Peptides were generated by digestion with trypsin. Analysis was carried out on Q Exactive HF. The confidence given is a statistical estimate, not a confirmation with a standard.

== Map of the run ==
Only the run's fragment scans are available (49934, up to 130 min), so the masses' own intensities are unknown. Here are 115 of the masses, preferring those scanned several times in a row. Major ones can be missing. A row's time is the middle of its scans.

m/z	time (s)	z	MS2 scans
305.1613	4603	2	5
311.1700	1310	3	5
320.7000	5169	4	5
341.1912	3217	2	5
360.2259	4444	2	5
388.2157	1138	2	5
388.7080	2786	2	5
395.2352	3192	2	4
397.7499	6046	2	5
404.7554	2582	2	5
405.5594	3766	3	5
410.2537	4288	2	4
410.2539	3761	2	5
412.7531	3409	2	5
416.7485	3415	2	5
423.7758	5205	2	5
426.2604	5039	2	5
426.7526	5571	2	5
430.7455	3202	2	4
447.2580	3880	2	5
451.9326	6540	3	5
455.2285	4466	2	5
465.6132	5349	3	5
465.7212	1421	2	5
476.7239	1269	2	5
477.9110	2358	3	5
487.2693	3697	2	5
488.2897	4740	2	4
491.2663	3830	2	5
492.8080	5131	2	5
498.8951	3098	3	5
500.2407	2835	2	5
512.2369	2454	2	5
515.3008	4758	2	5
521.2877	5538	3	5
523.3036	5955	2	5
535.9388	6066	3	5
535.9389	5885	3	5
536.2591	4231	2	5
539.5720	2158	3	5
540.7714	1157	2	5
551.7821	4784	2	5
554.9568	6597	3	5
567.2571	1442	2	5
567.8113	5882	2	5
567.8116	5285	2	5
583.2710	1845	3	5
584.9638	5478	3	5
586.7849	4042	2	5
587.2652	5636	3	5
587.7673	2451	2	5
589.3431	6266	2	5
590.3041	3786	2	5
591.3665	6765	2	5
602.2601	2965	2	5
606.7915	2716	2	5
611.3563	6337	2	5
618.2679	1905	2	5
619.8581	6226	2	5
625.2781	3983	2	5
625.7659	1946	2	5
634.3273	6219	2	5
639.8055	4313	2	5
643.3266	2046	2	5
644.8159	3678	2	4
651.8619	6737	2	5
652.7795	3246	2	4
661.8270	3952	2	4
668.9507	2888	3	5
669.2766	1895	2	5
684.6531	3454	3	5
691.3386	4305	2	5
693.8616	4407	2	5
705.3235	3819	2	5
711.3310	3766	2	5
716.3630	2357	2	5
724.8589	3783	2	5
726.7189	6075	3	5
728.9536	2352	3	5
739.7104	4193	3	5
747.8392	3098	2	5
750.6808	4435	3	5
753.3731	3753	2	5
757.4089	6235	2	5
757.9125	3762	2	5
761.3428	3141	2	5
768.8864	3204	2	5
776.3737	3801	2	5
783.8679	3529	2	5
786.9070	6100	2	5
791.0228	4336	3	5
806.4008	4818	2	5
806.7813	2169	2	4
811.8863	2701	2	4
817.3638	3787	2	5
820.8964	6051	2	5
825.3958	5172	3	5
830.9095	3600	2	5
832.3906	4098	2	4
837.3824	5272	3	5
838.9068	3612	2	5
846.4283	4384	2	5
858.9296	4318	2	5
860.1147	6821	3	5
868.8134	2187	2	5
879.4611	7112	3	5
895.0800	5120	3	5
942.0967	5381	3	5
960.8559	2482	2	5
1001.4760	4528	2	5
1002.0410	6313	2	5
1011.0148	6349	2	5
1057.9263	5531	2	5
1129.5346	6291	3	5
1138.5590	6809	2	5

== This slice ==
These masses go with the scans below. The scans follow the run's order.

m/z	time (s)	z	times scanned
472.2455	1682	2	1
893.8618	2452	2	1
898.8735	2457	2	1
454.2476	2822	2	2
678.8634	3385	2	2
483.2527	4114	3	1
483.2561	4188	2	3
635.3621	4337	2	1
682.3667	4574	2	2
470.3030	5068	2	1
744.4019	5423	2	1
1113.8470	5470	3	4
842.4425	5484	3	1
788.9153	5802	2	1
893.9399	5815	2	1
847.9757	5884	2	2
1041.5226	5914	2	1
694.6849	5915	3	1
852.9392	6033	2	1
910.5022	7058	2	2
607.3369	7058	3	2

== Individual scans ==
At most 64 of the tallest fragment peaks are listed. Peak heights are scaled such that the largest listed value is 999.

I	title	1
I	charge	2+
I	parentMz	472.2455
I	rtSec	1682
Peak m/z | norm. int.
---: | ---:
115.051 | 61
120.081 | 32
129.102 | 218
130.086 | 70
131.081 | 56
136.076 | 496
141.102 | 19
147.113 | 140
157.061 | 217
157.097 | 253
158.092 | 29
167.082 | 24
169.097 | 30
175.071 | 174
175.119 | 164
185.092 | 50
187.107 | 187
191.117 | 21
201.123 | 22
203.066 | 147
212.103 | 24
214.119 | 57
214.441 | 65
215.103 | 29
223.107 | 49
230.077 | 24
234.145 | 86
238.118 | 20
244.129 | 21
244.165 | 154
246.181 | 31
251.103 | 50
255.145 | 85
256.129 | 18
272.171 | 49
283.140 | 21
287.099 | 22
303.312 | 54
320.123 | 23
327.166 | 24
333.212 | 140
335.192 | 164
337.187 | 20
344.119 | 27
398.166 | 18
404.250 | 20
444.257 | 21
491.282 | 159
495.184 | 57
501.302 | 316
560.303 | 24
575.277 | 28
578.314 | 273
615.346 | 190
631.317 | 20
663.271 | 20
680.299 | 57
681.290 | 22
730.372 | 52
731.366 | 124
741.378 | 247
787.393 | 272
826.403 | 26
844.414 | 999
Sequence: VGGDNPASVK
Certainty: 99%
Labelled peaks: 115.051 [internal GG] | 129.102 [a2+] | 130.086 [y1-NH3+] | 141.102 [internal PA-CO] | 147.113 [y1+] | 157.097 [b2+] | 169.097 [internal PA] | 187.107 [internal SV] | 212.103 [internal NP] | 214.119 [b3+] | 230.077 [internal DN] | 238.118 [internal PAS-H2O] | 246.181 [y2+] | 256.129 [internal PAS] | 283.140 [internal NPA] | 287.099 [internal GDN] | 333.212 [y3+] | 344.119 [internal GGDN] | 398.166 [internal DNPA] | 404.250 [y4+] | 501.302 [y5+] | 615.346 [y6+] | 680.299 [b8-H2O+] | 730.372 [y7+] | 787.393 [y8+] | 826.403 [y9-H2O+] | 844.414 [y9+]

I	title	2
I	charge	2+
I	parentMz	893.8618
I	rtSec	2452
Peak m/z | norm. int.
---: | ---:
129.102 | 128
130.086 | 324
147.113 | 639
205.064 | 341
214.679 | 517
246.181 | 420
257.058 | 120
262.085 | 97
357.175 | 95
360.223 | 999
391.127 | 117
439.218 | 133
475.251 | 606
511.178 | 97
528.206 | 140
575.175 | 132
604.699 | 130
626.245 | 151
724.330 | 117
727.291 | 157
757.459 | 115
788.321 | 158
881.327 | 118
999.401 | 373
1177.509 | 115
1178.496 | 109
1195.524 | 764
Sequence: GM(ox)GESNPVTGNTC(triox)DNVK
Certainty: 90%
Labelled peaks: 129.102 [y1-H2O+] | 130.086 [y1-NH3+] | 147.113 [y1+] | 205.064 [b2+] | 246.181 [y2+] | 262.085 [b3+] | 360.223 [y3+] | 391.127 [b4+] | 475.251 [y4+] | 528.206 [b6-CH4SO+] | 575.175 [b6-NH3+] | 626.245 [y5+] | 724.330 [b8-CH4SO+] | 727.291 [y6+] | 788.321 [b8+] | 881.327 [y8-NH3+] | 999.401 [y9+] | 1177.509 [y11-H2O+] | 1178.496 [y11-NH3+] | 1195.524 [y11+]

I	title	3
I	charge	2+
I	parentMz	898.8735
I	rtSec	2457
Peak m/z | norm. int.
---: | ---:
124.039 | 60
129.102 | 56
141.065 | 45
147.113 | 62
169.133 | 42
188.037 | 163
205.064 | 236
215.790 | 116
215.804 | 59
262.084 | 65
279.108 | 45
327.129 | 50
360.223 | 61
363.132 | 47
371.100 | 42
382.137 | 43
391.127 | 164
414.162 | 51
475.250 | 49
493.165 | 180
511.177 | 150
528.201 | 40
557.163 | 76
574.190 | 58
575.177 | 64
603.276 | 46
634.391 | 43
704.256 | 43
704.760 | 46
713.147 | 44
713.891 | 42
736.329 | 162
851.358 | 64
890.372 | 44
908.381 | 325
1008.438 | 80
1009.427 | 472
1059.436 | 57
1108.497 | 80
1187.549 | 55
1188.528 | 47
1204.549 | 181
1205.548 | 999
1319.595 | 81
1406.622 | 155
Compared with scan 2, this peptide measures about 10.02 Da heavier. Shared peaks include that scan's b2+, b3+, b4+, y1+, y3+ and y4+. Moved by the same mass: scan 2's y9+ to 1009.427, y11+ to 1205.548.
Sequence: GM(ox)GESNPVTGN(deam)TC(cam)DNVK
Certainty: 99%
Labelled peaks: 129.102 [y1-H2O+] | 141.065 [b2-CH4SO+] | 147.113 [y1+] | 205.064 [b2+] | 262.084 [b3+] | 327.129 [b4-CH4SO+] | 360.223 [y3+] | 363.132 [a4+] | 391.127 [b4+] | 414.162 [b5-CH4SO+] | 475.250 [y4+] | 528.201 [b6-CH4SO+] | 574.190 [b6-H2O+] | 575.177 [b6-NH3+] | 603.276 [y11++] | 736.329 [y6+] | 851.358 [y7+] | 890.372 [precursor-NH3++] | 908.381 [y8+] | 1009.427 [y9+] | 1108.497 [y10+] | 1188.528 [y11-NH3+] | 1205.548 [y11+] | 1319.595 [y12+] | 1406.622 [y13+]

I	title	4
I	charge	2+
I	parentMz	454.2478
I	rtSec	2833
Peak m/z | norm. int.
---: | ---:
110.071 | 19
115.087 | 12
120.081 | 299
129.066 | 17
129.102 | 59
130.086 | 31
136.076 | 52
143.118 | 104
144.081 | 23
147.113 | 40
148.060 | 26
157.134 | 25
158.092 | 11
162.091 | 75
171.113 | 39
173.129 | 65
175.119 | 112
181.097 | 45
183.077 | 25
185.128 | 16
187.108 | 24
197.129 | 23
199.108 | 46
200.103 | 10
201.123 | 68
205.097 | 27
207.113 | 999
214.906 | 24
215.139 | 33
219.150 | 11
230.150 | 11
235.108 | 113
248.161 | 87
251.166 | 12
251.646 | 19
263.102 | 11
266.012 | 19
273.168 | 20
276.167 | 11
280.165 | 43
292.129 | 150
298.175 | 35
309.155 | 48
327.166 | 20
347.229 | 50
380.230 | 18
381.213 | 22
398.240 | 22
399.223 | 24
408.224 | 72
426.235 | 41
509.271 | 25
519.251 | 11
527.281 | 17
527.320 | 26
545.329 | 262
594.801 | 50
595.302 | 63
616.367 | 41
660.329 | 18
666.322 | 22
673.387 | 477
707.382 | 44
Sequence: SFGAPTVTK
Certainty: 99%
Labelled peaks: 120.081 [imm. F] | 129.066 [internal GA] | 129.102 [y1-H2O+] | 130.086 [y1-NH3+] | 147.113 [y1+] | 171.113 [internal PT-CO] | 173.129 [internal TV-CO] | 181.097 [internal PT-H2O] | 199.108 [internal PT] | 201.123 [internal TV] | 205.097 [internal FG] | 207.113 [a2+] | 230.150 [y2-H2O+] | 235.108 [b2+] | 248.161 [y2+] | 273.168 [y5++] | 280.165 [internal PTV-H2O] | 292.129 [b3+] | 298.175 [internal PTV] | 327.166 [internal GAPT] | 347.229 [y3+] | 399.223 [internal PTVT] | 527.320 [y5-H2O+] | 545.329 [y5+] | 616.367 [y6+] | 660.329 [b7+] | 673.387 [y7+]

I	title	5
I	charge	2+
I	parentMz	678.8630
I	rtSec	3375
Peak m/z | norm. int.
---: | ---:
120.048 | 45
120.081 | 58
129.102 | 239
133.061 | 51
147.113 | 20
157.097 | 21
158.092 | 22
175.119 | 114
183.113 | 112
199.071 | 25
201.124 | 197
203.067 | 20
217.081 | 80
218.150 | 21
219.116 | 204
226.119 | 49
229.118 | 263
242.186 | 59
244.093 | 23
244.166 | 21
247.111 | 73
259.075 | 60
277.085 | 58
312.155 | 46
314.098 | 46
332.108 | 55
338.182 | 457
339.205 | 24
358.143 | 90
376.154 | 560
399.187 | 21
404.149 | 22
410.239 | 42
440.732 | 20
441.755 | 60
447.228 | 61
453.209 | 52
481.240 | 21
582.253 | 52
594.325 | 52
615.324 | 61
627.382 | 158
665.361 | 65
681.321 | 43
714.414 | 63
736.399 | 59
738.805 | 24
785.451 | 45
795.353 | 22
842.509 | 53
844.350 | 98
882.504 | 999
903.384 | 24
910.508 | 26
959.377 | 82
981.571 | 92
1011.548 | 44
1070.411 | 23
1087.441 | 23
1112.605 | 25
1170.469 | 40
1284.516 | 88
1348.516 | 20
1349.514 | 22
Sequence: VEM(ox)VPASPQLAAK
Certainty: 99%
Labelled peaks: 129.102 [y1-H2O+] | 147.113 [y1+] | 201.124 [a2+] | 218.150 [y2+] | 219.116 [internal M(ox)V-CO] | 226.119 [internal PQ] | 229.118 [b2+] | 247.111 [internal M(ox)V] | 259.075 [internal EM(ox)-H2O] | 277.085 [internal EM(ox)] | 312.155 [b3-CH4SO+] | 339.205 [internal PQL] | 358.143 [b3-H2O+] | 376.154 [b3+] | 410.239 [internal PQLA] | 441.755 [y9++] | 481.240 [internal PASPQ] | 594.325 [internal PASPQL] | 627.382 [y6+] | 714.414 [y7+] | 785.451 [y8+] | 882.504 [y9+] | 981.571 [y10+]

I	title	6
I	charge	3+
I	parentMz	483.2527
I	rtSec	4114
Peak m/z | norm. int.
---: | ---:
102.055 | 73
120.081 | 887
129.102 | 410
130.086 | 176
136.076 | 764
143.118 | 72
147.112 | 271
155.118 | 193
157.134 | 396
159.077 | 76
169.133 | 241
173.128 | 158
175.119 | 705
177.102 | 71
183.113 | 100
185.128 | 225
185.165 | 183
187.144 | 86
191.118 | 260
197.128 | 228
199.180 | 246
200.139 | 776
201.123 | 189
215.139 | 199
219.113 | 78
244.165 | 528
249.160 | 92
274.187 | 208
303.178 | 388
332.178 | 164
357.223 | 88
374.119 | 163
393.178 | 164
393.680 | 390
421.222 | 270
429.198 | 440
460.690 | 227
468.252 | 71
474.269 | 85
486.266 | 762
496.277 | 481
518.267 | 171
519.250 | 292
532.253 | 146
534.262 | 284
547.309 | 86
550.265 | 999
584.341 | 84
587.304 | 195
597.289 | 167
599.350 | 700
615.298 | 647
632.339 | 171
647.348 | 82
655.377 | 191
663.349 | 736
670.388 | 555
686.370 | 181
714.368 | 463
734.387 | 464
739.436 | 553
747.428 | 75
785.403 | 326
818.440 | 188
Sequence: KLDEEVALEM(ox)VR
Certainty: 99%
Labelled peaks: 102.055 [imm. E] | 175.119 [y1+] | 274.187 [y2+] | 332.178 [y5++] | 357.223 [y3-CH4SO+] | 374.119 [internal DEE] | 421.222 [y3+] | 429.198 [internal EEVA] | 486.266 [y4-CH4SO+] | 532.253 [y4-H2O+] | 550.265 [y4+] | 587.304 [a5+] | 597.289 [b5-H2O+] | 599.350 [y5-CH4SO+] | 615.298 [b5+] | 663.349 [y5+] | 670.388 [y6-CH4SO+] | 686.370 [a6+] | 714.368 [b6+] | 734.387 [y6+] | 785.403 [b7+]

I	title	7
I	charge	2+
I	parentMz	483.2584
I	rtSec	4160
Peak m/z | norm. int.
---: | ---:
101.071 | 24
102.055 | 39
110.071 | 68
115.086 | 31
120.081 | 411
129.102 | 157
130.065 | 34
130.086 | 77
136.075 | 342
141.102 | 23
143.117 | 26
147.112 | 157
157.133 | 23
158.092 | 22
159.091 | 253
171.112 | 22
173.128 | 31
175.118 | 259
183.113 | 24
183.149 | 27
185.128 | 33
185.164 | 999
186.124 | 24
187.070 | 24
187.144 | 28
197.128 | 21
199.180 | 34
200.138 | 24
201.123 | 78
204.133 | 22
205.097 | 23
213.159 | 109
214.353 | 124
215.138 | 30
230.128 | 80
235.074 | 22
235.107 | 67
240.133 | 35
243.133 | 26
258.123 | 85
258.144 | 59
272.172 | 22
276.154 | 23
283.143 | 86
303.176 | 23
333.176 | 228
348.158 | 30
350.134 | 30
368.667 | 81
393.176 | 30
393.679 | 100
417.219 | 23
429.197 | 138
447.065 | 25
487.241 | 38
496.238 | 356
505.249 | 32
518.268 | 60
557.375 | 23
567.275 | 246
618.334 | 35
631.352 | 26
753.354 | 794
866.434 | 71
Sequence: VIWAYGEK
Certainty: 99%
Labelled peaks: 102.055 [imm. E] | 129.102 [y1-H2O+] | 130.086 [y1-NH3+] | 136.075 [imm. Y] | 147.112 [y1+] | 159.091 [imm. W] | 185.164 [a2+] | 187.070 [internal GE] | 213.159 [b2+] | 230.128 [internal WA-CO] | 235.107 [internal AY] | 258.123 [internal WA] | 258.144 [y2-H2O+] | 276.154 [y2+] | 333.176 [y3+] | 350.134 [internal YGE] | 368.667 [y6-NH3++] | 496.238 [y4+] | 567.275 [y5+] | 753.354 [y6+] | 866.434 [y7+]

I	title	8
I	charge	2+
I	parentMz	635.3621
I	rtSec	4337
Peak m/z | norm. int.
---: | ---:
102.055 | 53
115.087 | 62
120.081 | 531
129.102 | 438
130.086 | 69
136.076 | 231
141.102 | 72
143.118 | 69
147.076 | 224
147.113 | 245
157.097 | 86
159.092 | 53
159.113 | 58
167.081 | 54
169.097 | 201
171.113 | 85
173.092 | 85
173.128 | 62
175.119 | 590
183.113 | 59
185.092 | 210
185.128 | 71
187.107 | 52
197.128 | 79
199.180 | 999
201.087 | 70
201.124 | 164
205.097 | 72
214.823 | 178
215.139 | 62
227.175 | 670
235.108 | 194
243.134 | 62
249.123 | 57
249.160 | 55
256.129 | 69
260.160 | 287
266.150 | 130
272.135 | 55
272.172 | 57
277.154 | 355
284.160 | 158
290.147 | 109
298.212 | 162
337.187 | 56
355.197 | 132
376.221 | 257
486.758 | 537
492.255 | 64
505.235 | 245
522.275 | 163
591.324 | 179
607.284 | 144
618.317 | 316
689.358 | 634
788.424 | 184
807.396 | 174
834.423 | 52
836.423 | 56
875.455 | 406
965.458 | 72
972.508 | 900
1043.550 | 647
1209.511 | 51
Sequence: LIAPSVAIQSN(deam)R
Certainty: 90%
Other possibilities: LIAPSVAIQ(deam)SNR (5%)
The site of the modification is ambiguous.
Labelled peaks (top candidate): 141.102 [internal AP-CO] | 143.118 [internal VA-CO] | 157.097 [internal PS-CO] | 159.113 [internal SV-CO] | 167.081 [internal PS-H2O] | 169.097 [internal AP] | 171.113 [internal VA] | 175.119 [y1+] | 185.092 [internal PS] | 185.128 [internal IA] | 187.107 [internal SV] | 199.180 [a2+] | 227.175 [b2+] | 256.129 [internal APS] | 266.150 [internal PSV-H2O] | 272.135 [y2-H2O+] | 284.160 [internal PSV] | 290.147 [y2+] | 298.212 [b3+] | 355.197 [internal APSV] | 486.758 [y9++] | 505.235 [y4+] | 522.275 [y10++] | 618.317 [y5+] | 689.358 [y6+] | 788.424 [y7+] | 875.455 [y8+] | 972.508 [y9+] | 1043.550 [y10+]

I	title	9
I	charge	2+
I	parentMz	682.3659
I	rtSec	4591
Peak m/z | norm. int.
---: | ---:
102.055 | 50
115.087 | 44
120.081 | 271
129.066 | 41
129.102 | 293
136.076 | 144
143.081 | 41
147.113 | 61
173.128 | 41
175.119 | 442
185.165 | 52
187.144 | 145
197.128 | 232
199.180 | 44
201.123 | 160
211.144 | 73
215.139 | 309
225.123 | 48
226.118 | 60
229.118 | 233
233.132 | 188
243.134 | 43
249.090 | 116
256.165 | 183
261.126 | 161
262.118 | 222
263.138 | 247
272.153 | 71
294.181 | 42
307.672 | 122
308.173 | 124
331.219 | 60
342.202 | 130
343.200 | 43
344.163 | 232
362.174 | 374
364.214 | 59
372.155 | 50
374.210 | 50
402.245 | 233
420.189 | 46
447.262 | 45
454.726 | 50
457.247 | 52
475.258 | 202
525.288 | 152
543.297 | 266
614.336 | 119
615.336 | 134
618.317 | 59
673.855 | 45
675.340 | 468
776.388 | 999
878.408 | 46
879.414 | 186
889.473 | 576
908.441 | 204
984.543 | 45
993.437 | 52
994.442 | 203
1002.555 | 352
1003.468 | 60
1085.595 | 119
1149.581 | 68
Sequence: LTM(ox)LLTGTDNIR
Certainty: 99%
Labelled peaks: 175.119 [y1+] | 187.144 [a2+] | 197.128 [b2-H2O+] | 215.139 [b2+] | 233.132 [internal M(ox)L-CO] | 249.090 [internal TM(ox)] | 261.126 [internal M(ox)L] | 344.163 [b3-H2O+] | 362.174 [b3+] | 374.210 [internal M(ox)LL] | 402.245 [y3+] | 447.262 [a4+] | 457.247 [b4-H2O+] | 475.258 [b4+] | 618.317 [y5+] | 673.855 [precursor-NH3++] | 675.340 [y6+] | 776.388 [y7+] | 889.473 [y8+] | 984.543 [y9-H2O+] | 1002.555 [y9+] | 1085.595 [y10-CH4SO+] | 1149.581 [y10+]

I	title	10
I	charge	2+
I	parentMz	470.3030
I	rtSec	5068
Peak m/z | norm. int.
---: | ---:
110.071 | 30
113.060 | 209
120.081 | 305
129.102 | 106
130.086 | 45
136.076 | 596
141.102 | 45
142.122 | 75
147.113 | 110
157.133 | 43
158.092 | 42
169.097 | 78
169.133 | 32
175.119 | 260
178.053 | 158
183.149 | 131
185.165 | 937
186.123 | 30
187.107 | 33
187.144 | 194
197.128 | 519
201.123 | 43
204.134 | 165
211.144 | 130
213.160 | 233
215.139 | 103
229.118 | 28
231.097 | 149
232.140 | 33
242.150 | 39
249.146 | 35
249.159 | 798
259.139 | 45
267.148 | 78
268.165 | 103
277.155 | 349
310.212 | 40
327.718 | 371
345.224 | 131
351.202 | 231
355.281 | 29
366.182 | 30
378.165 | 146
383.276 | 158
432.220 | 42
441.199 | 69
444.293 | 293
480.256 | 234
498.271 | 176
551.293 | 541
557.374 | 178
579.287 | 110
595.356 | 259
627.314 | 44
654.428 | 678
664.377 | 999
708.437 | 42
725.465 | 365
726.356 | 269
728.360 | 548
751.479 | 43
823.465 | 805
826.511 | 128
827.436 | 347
Sequence: LTAPLVLGR
Certainty: 99%
Labelled peaks: 158.092 [y1-NH3+] | 175.119 [y1+] | 187.144 [a2+] | 197.128 [b2-H2O+] | 215.139 [b2+] | 232.140 [y2+] | 268.165 [b3-H2O+] | 310.212 [internal PLV] | 327.718 [y6++] | 345.224 [y3+] | 444.293 [y4+] | 557.374 [y5+] | 654.428 [y6+] | 708.437 [y7-NH3+] | 725.465 [y7+] | 826.511 [y8+]

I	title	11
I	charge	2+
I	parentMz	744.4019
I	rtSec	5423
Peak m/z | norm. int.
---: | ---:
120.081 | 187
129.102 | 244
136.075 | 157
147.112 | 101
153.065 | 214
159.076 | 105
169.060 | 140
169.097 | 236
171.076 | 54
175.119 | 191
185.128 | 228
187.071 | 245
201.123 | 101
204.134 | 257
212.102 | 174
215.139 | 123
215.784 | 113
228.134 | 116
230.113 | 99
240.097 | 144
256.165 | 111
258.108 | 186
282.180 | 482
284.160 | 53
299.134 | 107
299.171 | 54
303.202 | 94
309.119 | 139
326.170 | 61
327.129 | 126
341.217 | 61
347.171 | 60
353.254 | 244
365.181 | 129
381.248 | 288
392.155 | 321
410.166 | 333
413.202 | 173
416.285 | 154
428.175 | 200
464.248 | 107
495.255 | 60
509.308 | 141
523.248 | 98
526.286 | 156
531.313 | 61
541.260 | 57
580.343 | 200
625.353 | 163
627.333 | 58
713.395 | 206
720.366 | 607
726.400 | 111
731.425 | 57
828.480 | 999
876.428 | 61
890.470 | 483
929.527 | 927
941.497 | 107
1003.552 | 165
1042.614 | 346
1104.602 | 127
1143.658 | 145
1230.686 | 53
Sequence: EGASTITPSLDLVGK
Certainty: 99%
Labelled peaks: 129.102 [y1-H2O+] | 147.112 [y1+] | 159.076 [a2+] | 169.060 [b2-H2O+] | 187.071 [b2+] | 204.134 [y2+] | 230.113 [a3+] | 240.097 [b3-H2O+] | 258.108 [b3+] | 303.202 [y3+] | 327.129 [b4-H2O+] | 413.202 [internal PSLD] | 416.285 [y4+] | 428.175 [b5-H2O+] | 526.286 [internal PSLDL] | 531.313 [y5+] | 541.260 [b6-H2O+] | 625.353 [internal PSLDLV] | 731.425 [y7+] | 828.480 [y8+] | 929.527 [y9+] | 1042.614 [y10+] | 1143.658 [y11+] | 1230.686 [y12+]

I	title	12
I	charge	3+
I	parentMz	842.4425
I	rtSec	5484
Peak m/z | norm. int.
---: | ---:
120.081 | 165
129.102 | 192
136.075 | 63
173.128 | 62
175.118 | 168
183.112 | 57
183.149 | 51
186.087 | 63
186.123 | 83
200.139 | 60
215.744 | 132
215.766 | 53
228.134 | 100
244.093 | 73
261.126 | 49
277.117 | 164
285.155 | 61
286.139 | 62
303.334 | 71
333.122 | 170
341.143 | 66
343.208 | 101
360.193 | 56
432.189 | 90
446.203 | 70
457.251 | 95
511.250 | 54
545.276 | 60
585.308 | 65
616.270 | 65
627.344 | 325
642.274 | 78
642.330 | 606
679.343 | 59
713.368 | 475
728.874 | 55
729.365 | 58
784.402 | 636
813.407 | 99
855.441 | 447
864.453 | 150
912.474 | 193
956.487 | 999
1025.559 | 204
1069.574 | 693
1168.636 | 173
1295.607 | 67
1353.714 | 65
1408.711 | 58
Sequence: VGKDQVGEVIM(ox)GQVLTAAAGQNPAR
Certainty: 99%
Labelled peaks: 129.102 [a2+] | 175.118 [y1+] | 186.087 [internal GQ] | 186.123 [internal GK] | 200.139 [internal QV-CO] | 228.134 [internal QV] | 244.093 [internal DQ] | 261.126 [internal IM(ox)] | 285.155 [internal QVG] | 286.139 [internal VGE] | 333.122 [internal M(ox)GQ] | 343.208 [y3+] | 360.193 [internal VIM(ox)] | 432.189 [internal M(ox)GQV] | 446.203 [internal IM(ox)GQ] | 457.251 [y4+] | 511.250 [b5-NH3+] | 585.308 [y5+] | 627.344 [b6+] | 642.330 [y6+] | 679.343 [b13++] | 713.368 [y7+] | 728.874 [b14++] | 784.402 [y8+] | 813.407 [b8+] | 855.441 [y9+] | 912.474 [b9+] | 956.487 [y10+] | 1025.559 [b10+] | 1069.574 [y11+] | 1168.636 [y12+] | 1353.714 [y14+]

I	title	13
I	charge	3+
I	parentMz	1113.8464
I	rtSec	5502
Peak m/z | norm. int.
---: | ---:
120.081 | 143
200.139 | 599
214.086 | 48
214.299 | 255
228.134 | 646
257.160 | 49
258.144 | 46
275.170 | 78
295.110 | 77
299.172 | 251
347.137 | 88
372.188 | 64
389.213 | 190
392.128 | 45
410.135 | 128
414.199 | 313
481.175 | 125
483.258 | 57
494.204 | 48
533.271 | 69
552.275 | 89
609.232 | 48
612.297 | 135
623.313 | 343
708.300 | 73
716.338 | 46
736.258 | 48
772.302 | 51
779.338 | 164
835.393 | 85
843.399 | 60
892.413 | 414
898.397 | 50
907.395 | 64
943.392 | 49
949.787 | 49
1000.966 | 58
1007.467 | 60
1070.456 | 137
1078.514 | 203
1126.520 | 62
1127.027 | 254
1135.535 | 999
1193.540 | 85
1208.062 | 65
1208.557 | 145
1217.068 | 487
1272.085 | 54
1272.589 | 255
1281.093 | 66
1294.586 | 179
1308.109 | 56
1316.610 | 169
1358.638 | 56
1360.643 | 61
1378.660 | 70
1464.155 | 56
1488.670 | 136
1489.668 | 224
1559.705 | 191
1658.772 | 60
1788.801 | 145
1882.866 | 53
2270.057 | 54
Sequence: NLADFM(ox)AQYPATNVEVAGHTDSVGPDAYNQK
Certainty: 99%
Labelled peaks: 120.081 [imm. F] | 200.139 [a2+] | 228.134 [b2+] | 257.160 [y2-H2O+] | 258.144 [y2-NH3+] | 275.170 [y2+] | 295.110 [internal FM(ox)] | 299.172 [b3+] | 347.137 [internal M(ox)AQ] | 372.188 [y3-NH3+] | 389.213 [y3+] | 410.135 [internal DFM(ox)] | 414.199 [b4+] | 481.175 [internal ADFM(ox)] | 483.258 [internal PATNV] | 494.204 [internal FM(ox)AQ] | 552.275 [y4+] | 612.297 [internal PATNVE] | 623.313 [y5+] | 708.300 [b6+] | 779.338 [b7+] | 835.393 [y7+] | 843.399 [b8-CH4SO+] | 892.413 [y8+] | 907.395 [b8+] | 1000.966 [y19++] | 1070.456 [b9+] | 1078.514 [y10+] | 1126.520 [y22-H2O++] | 1127.027 [y22-NH3++] | 1135.535 [y22++] | 1193.540 [y11+] | 1208.062 [y23-H2O++] | 1208.557 [y23-NH3++] | 1217.068 [y23++] | 1272.085 [y24-H2O++] | 1272.589 [y24-NH3++] | 1281.093 [y24++] | 1294.586 [y12+] | 1308.109 [y25-NH3++] | 1316.610 [y25++] | 1488.670 [y14+] | 1489.668 [y14+ isotope] | 1559.705 [y15+] | 1658.772 [y16+] | 2270.057 [y22+]

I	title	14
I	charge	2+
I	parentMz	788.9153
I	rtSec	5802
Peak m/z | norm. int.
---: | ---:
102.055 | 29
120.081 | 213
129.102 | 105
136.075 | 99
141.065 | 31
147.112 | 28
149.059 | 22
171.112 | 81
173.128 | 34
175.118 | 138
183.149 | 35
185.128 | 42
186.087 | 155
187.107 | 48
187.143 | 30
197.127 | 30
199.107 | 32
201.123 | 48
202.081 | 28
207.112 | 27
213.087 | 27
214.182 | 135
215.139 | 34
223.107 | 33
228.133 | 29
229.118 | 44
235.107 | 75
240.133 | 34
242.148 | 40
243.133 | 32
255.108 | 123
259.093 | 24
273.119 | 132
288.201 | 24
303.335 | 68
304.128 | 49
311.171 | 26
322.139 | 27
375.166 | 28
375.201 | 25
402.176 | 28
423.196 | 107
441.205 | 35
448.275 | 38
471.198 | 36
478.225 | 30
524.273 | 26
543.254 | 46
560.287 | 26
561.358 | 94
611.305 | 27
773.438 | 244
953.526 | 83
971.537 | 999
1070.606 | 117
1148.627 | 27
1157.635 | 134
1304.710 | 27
Sequence: no reliable match

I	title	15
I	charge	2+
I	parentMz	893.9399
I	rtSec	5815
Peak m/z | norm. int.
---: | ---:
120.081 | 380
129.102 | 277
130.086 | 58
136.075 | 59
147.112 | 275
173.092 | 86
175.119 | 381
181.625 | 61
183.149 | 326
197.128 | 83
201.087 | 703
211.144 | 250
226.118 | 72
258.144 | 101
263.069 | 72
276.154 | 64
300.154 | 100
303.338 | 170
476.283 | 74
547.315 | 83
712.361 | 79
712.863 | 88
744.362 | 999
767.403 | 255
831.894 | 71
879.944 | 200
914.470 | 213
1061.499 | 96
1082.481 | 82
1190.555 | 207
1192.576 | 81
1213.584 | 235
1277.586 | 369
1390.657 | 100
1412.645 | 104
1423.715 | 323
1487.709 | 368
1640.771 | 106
Sequence: AEVPLSEM(ox)FGYATSLR
Certainty: 99%
Labelled peaks: 120.081 [imm. F] | 136.075 [imm. Y] | 173.092 [a2+] | 175.119 [y1+] | 183.149 [internal PL-CO] | 197.128 [internal VP] | 201.087 [b2+] | 211.144 [internal PL] | 300.154 [b3+] | 476.283 [y4+] | 547.315 [y5+] | 712.361 [y13-CH4SO++] | 712.863 [y13-CH4SO++ isotope] | 744.362 [y13++] | 767.403 [y7+] | 914.470 [y8+] | 1061.499 [y9+] | 1190.555 [y10+] | 1213.584 [y11-CH4SO+] | 1277.586 [y11+] | 1390.657 [y12+] | 1412.645 [b13+] | 1423.715 [y13-CH4SO+] | 1487.709 [y13+]

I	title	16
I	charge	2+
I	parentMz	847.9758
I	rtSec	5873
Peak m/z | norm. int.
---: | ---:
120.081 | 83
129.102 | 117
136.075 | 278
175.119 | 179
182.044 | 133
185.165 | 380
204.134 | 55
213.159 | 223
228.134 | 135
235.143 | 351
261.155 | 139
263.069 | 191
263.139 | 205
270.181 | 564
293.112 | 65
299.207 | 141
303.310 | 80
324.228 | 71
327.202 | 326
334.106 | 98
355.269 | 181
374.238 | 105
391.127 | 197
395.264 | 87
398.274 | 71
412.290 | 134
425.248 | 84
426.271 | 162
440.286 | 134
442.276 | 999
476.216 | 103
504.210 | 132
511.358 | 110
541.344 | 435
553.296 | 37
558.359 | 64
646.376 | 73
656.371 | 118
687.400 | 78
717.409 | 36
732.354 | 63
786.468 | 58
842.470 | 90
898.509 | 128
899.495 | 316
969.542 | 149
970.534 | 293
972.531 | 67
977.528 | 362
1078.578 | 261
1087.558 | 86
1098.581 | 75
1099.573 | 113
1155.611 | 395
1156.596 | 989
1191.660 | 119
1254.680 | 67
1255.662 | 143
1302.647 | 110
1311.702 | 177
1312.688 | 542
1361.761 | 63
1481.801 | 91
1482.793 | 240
Sequence: no confident match
Part of the spectrum fits: DM(ox)AGLLTPYATGELVK, charge 2, m/z 847.94; its peaks: 263.069 [b2+] | 334.106 [b3+] | 391.127 [b4+] | 504.210 [b5+] | 646.376 [y6+] | 977.528 [y9+] | 1078.578 [y10+] | 1191.660 [y11+] | 1361.761 [y13+]

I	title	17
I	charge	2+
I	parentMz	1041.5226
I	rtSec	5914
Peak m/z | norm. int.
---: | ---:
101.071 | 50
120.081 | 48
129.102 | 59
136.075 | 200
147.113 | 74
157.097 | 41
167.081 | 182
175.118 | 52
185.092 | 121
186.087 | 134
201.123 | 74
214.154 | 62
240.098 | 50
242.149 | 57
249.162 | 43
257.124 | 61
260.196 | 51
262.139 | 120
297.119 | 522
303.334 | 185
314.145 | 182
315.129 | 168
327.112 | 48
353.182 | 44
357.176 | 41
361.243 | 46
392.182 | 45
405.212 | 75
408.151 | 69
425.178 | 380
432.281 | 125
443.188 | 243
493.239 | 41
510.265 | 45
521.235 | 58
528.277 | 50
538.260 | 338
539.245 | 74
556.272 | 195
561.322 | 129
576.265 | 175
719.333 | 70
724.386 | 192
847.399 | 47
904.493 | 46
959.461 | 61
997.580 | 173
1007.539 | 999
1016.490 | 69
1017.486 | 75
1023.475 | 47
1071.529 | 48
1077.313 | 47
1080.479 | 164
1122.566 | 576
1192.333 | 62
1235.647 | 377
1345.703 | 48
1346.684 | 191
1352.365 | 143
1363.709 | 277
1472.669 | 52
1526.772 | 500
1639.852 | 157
Sequence: EGQQLYQIDPSVYEATLK
Certainty: 99%
Labelled peaks: 101.071 [imm. Q] | 129.102 [y1-H2O+] | 136.075 [imm. Y] | 147.113 [y1+] | 157.097 [internal PS-CO] | 167.081 [internal PS-H2O] | 185.092 [internal PS] | 186.087 [internal GQ] | 214.154 [internal QL-CO] | 242.149 [internal QL] | 257.124 [internal QQ] | 260.196 [y2+] | 297.119 [b3-H2O+] | 314.145 [internal GQQ] | 315.129 [b3+] | 357.176 [internal QID] | 361.243 [y3+] | 392.182 [internal VYE] | 405.212 [internal QLY] | 425.178 [b4-H2O+] | 432.281 [y4+] | 443.188 [b4+] | 528.277 [a5+] | 538.260 [b5-H2O+] | 539.245 [b5-NH3+] | 556.272 [b5+] | 561.322 [y5+] | 576.265 [internal PSVYE] | 719.333 [b6+] | 724.386 [y6+] | 847.399 [b7+] | 1007.539 [y9+] | 1122.566 [y10+] | 1235.647 [y11+] | 1345.703 [y12-H2O+] | 1346.684 [y12-NH3+] | 1363.709 [y12+] | 1526.772 [y13+] | 1639.852 [y14+]

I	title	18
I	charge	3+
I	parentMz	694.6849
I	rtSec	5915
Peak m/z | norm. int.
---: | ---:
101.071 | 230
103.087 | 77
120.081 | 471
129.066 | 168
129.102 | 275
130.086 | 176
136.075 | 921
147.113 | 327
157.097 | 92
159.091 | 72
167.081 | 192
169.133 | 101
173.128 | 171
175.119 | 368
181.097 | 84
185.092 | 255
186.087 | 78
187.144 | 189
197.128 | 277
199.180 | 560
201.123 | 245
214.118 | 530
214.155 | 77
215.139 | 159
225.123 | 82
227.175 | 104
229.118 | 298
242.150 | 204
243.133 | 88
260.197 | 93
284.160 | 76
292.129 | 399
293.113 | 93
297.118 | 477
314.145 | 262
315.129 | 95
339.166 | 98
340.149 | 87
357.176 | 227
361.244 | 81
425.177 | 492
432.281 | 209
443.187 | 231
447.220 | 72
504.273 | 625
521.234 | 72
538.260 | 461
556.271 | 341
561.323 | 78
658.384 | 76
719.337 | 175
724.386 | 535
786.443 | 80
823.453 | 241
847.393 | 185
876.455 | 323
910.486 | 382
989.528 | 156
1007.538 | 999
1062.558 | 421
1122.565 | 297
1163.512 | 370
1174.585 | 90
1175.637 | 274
The same neutral mass as scan 17, at another charge and at about the same time. Recurring here: scan 17's y1+, y2+, y3+, y4+, y5+, y6+, y9+ and y10+.
Sequence: EGQQLYQIDPSVYEATLK
Certainty: 99%
Labelled peaks: 101.071 [imm. Q] | 129.102 [y1-H2O+] | 130.086 [y1-NH3+] | 136.075 [imm. Y] | 147.113 [y1+] | 157.097 [internal PS-CO] | 167.081 [internal PS-H2O] | 185.092 [internal PS] | 186.087 [internal GQ] | 187.144 [internal TL-CO] | 197.128 [internal TL-H2O] | 201.123 [internal ID-CO] | 214.155 [internal QL-CO] | 215.139 [internal TL] | 229.118 [internal ID] | 242.150 [internal QL] | 260.197 [y2+] | 284.160 [internal PSV] | 292.129 [internal YQ] | 293.113 [internal YE] | 297.118 [b3-H2O+] | 314.145 [internal GQQ] | 315.129 [b3+] | 357.176 [internal QID] | 361.244 [y3+] | 425.177 [b4-H2O+] | 432.281 [y4+] | 443.187 [b4+] | 447.220 [internal PSVY] | 504.273 [y9++] | 538.260 [b5-H2O+] | 556.271 [b5+] | 561.323 [y5+] | 719.337 [b6+] | 724.386 [y6+] | 823.453 [y7+] | 847.393 [b7+] | 910.486 [y8+] | 989.528 [y9-H2O+] | 1007.538 [y9+] | 1122.565 [y10+]

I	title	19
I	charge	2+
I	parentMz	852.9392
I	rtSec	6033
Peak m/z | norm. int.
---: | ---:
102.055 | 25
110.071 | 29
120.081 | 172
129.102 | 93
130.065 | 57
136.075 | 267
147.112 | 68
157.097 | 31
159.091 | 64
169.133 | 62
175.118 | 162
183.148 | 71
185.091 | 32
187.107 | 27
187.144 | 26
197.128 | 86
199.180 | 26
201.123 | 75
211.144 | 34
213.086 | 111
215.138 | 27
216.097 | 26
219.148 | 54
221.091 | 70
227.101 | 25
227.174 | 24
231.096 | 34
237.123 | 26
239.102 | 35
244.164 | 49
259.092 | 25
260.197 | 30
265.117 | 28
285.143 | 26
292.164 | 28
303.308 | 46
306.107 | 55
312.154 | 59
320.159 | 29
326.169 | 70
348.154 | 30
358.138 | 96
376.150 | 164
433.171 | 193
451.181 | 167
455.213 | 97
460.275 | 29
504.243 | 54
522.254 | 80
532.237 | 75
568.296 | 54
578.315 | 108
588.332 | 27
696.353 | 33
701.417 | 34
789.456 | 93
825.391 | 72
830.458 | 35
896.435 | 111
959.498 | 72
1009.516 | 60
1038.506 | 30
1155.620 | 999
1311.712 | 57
Sequence: ETYGVPVEEIQEAIK
Certainty: 99%
Labelled peaks: 102.055 [a1+] | 129.102 [y1-H2O+] | 136.075 [imm. Y] | 147.112 [y1+] | 157.097 [internal GV] | 169.133 [internal VP-CO] | 197.128 [internal VP] | 213.086 [b2-H2O+] | 221.091 [internal YG] | 231.096 [b2+] | 237.123 [internal TY-CO] | 259.092 [internal EE] | 260.197 [y2+] | 265.117 [internal TY] | 320.159 [internal YGV] | 326.169 [internal PVE] | 376.150 [b3-H2O+] | 433.171 [b4-H2O+] | 451.181 [b4+] | 455.213 [internal PVEE] | 460.275 [y4+] | 532.237 [b5-H2O+] | 568.296 [internal PVEEI] | 578.315 [y10++] | 588.332 [y5+] | 696.353 [internal PVEEIQ] | 701.417 [y6+] | 830.458 [y7+] | 959.498 [y8+] | 1155.620 [y10+] | 1311.712 [y12+]

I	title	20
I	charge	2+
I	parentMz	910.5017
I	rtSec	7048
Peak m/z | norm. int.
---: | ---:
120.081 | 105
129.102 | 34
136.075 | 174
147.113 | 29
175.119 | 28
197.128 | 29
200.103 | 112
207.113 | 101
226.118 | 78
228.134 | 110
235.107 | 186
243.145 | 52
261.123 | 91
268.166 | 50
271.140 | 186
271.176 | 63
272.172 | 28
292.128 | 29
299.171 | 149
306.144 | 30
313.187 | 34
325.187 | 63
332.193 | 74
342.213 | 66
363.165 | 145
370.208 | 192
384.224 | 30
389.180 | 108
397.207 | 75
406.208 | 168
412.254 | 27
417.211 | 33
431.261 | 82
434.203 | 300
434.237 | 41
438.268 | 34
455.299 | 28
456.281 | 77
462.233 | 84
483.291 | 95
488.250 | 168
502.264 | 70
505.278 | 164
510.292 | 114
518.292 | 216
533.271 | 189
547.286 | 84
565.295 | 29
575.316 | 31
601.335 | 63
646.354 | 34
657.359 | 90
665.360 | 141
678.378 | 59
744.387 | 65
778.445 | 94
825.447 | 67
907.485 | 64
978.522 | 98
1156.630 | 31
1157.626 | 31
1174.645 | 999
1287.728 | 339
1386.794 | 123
Sequence: YAAGAVLPVAELFSVGQK
Certainty: 99%
Labelled peaks: 120.081 [imm. F] | 129.102 [y1-H2O+] | 136.075 [imm. Y] | 147.113 [y1+] | 197.128 [internal PV] | 200.103 [internal AAG] | 207.113 [a2+] | 228.134 [internal GAV] | 235.107 [b2+] | 268.166 [internal PVA] | 271.140 [internal AAGA] | 299.171 [internal AGAV] | 306.144 [b3+] | 332.193 [y3+] | 363.165 [b4+] | 397.207 [internal PVAE] | 406.208 [a5+] | 431.261 [y4+] | 434.203 [b5+] | 505.278 [a6+] | 510.292 [internal PVAEL] | 518.292 [y5+] | 533.271 [b6+] | 646.354 [b7+] | 657.359 [internal PVAELF] | 665.360 [y6+] | 778.445 [y7+] | 907.485 [y8+] | 978.522 [y9+] | 1156.630 [y11-H2O+] | 1157.626 [y11-NH3+] | 1174.645 [y11+] | 1287.728 [y12+] | 1386.794 [y13+]

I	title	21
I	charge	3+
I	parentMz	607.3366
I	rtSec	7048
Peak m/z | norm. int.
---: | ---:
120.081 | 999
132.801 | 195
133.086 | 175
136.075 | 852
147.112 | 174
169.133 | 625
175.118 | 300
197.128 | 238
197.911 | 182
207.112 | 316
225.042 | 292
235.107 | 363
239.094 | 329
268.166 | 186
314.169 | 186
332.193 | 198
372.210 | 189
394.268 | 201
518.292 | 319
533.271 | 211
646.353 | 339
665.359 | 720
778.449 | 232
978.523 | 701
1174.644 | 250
Same neutral mass as scan 20, at another charge and at about the same time. The peaks in common include that scan's b7+, y1+, y3+, y5+, y6+, y7+, y9+ and y11+.
Sequence: YAAGAVLPVAELFSVGQK
Certainty: 99%
Labelled peaks: 120.081 [imm. F] | 136.075 [imm. Y] | 147.112 [y1+] | 169.133 [internal PV-CO] | 197.128 [internal PV] | 207.112 [a2+] | 235.107 [b2+] | 268.166 [internal PVA] | 314.169 [internal AEL] | 332.193 [y3+] | 518.292 [y5+] | 533.271 [b6+] | 646.353 [b7+] | 665.359 [y6+] | 778.449 [y7+] | 978.523 [y9+] | 1174.644 [y11+]

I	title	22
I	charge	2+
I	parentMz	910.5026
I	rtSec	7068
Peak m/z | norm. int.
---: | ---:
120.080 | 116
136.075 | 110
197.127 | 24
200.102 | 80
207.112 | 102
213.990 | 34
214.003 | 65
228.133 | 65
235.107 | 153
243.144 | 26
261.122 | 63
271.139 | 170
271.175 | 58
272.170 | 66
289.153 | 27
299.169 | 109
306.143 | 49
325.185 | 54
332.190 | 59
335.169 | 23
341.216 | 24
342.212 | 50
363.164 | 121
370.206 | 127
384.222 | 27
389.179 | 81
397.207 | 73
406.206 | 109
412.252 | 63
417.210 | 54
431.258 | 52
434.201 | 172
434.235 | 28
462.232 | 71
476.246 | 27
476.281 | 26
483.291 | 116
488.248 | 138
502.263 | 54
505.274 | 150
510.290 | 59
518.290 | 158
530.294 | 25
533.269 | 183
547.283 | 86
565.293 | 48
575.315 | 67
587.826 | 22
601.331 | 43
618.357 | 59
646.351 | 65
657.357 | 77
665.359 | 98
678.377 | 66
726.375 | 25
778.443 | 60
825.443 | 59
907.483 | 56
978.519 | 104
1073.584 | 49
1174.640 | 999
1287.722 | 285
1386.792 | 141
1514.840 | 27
The same precursor as scan 20 and at about the same time. The peaks in common include that scan's y5+, y6+, y7+, y8+, y9+, y11+, y12+ and y13+.
Sequence: YAAGAVLPVAELFSVGQK
Certainty: 99%
Labelled peaks: 120.080 [imm. F] | 136.075 [imm. Y] | 197.127 [internal PV] | 200.102 [internal AAG] | 207.112 [a2+] | 228.133 [internal GAV] | 235.107 [b2+] | 271.139 [internal AAGA] | 299.169 [internal AGAV] | 306.143 [b3+] | 332.190 [y3+] | 335.169 [a4+] | 341.216 [internal GAVL] | 363.164 [b4+] | 397.207 [internal PVAE] | 406.206 [a5+] | 431.258 [y4+] | 434.201 [b5+] | 505.274 [a6+] | 510.290 [internal PVAEL] | 518.290 [y5+] | 530.294 [y10-H2O++] | 533.269 [b6+] | 587.826 [y11++] | 618.357 [a7+] | 646.351 [b7+] | 657.357 [internal PVAELF] | 665.359 [y6+] | 778.443 [y7+] | 907.483 [y8+] | 978.519 [y9+] | 1174.640 [y11+] | 1287.722 [y12+] | 1386.792 [y13+] | 1514.840 [y15+]

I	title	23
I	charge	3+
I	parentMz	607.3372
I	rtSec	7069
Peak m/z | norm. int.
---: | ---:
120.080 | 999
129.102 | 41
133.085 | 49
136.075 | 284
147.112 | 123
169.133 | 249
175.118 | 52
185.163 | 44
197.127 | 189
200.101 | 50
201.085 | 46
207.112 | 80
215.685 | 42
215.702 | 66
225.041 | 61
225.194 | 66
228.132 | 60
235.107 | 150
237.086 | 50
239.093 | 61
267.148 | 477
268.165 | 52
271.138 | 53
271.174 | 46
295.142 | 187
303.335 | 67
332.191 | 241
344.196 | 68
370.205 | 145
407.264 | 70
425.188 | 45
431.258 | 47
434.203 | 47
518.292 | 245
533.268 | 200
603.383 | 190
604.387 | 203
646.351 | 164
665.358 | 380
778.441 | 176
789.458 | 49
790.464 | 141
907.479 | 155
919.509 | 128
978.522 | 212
Same neutral mass as scan 22, at another charge and at about the same time. Shared peaks include scan 22's b7+, y3+, y4+, y5+, y6+, y7+, y8+ and y9+.
Sequence: YAAGAVLPVAELFSVGQK
Certainty: 99%
Labelled peaks: 120.080 [imm. F] | 129.102 [y1-H2O+] | 136.075 [imm. Y] | 147.112 [y1+] | 169.133 [internal PV-CO] | 197.127 [internal PV] | 200.101 [internal AAG] | 201.085 [internal AE] | 207.112 [a2+] | 228.132 [internal GAV] | 235.107 [b2+] | 268.165 [internal PVA] | 271.138 [internal AAGA] | 332.191 [y3+] | 431.258 [y4+] | 434.203 [b5+] | 518.292 [y5+] | 533.268 [b6+] | 646.351 [b7+] | 665.358 [y6+] | 778.441 [y7+] | 907.479 [y8+] | 978.522 [y9+]

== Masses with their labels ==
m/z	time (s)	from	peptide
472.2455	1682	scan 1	VGGDNPASVK
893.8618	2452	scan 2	GM(ox)GESNPVTGNTC(triox)DNVK
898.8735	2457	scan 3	GM(ox)GESNPVTGN(deam)TC(cam)DNVK
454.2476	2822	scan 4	SFGAPTVTK
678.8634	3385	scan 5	VEM(ox)VPASPQLAAK
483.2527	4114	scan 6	KLDEEVALEM(ox)VR
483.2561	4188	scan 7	VIWAYGEK
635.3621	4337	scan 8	LIAPSVAIQSN(deam)R (site uncertain)
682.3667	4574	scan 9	LTM(ox)LLTGTDNIR
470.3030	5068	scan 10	LTAPLVLGR
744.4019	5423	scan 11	EGASTITPSLDLVGK
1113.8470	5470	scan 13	NLADFM(ox)AQYPATNVEVAGHTDSVGPDAYNQK
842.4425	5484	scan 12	VGKDQVGEVIM(ox)GQVLTAAAGQNPAR
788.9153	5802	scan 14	unknown
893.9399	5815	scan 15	AEVPLSEM(ox)FGYATSLR
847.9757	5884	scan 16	unknown
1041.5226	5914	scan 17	EGQQLYQIDPSVYEATLK
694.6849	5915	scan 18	EGQQLYQIDPSVYEATLK
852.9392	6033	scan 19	ETYGVPVEEIQEAIK
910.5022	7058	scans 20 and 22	YAAGAVLPVAELFSVGQK
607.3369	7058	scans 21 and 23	YAAGAVLPVAELFSVGQK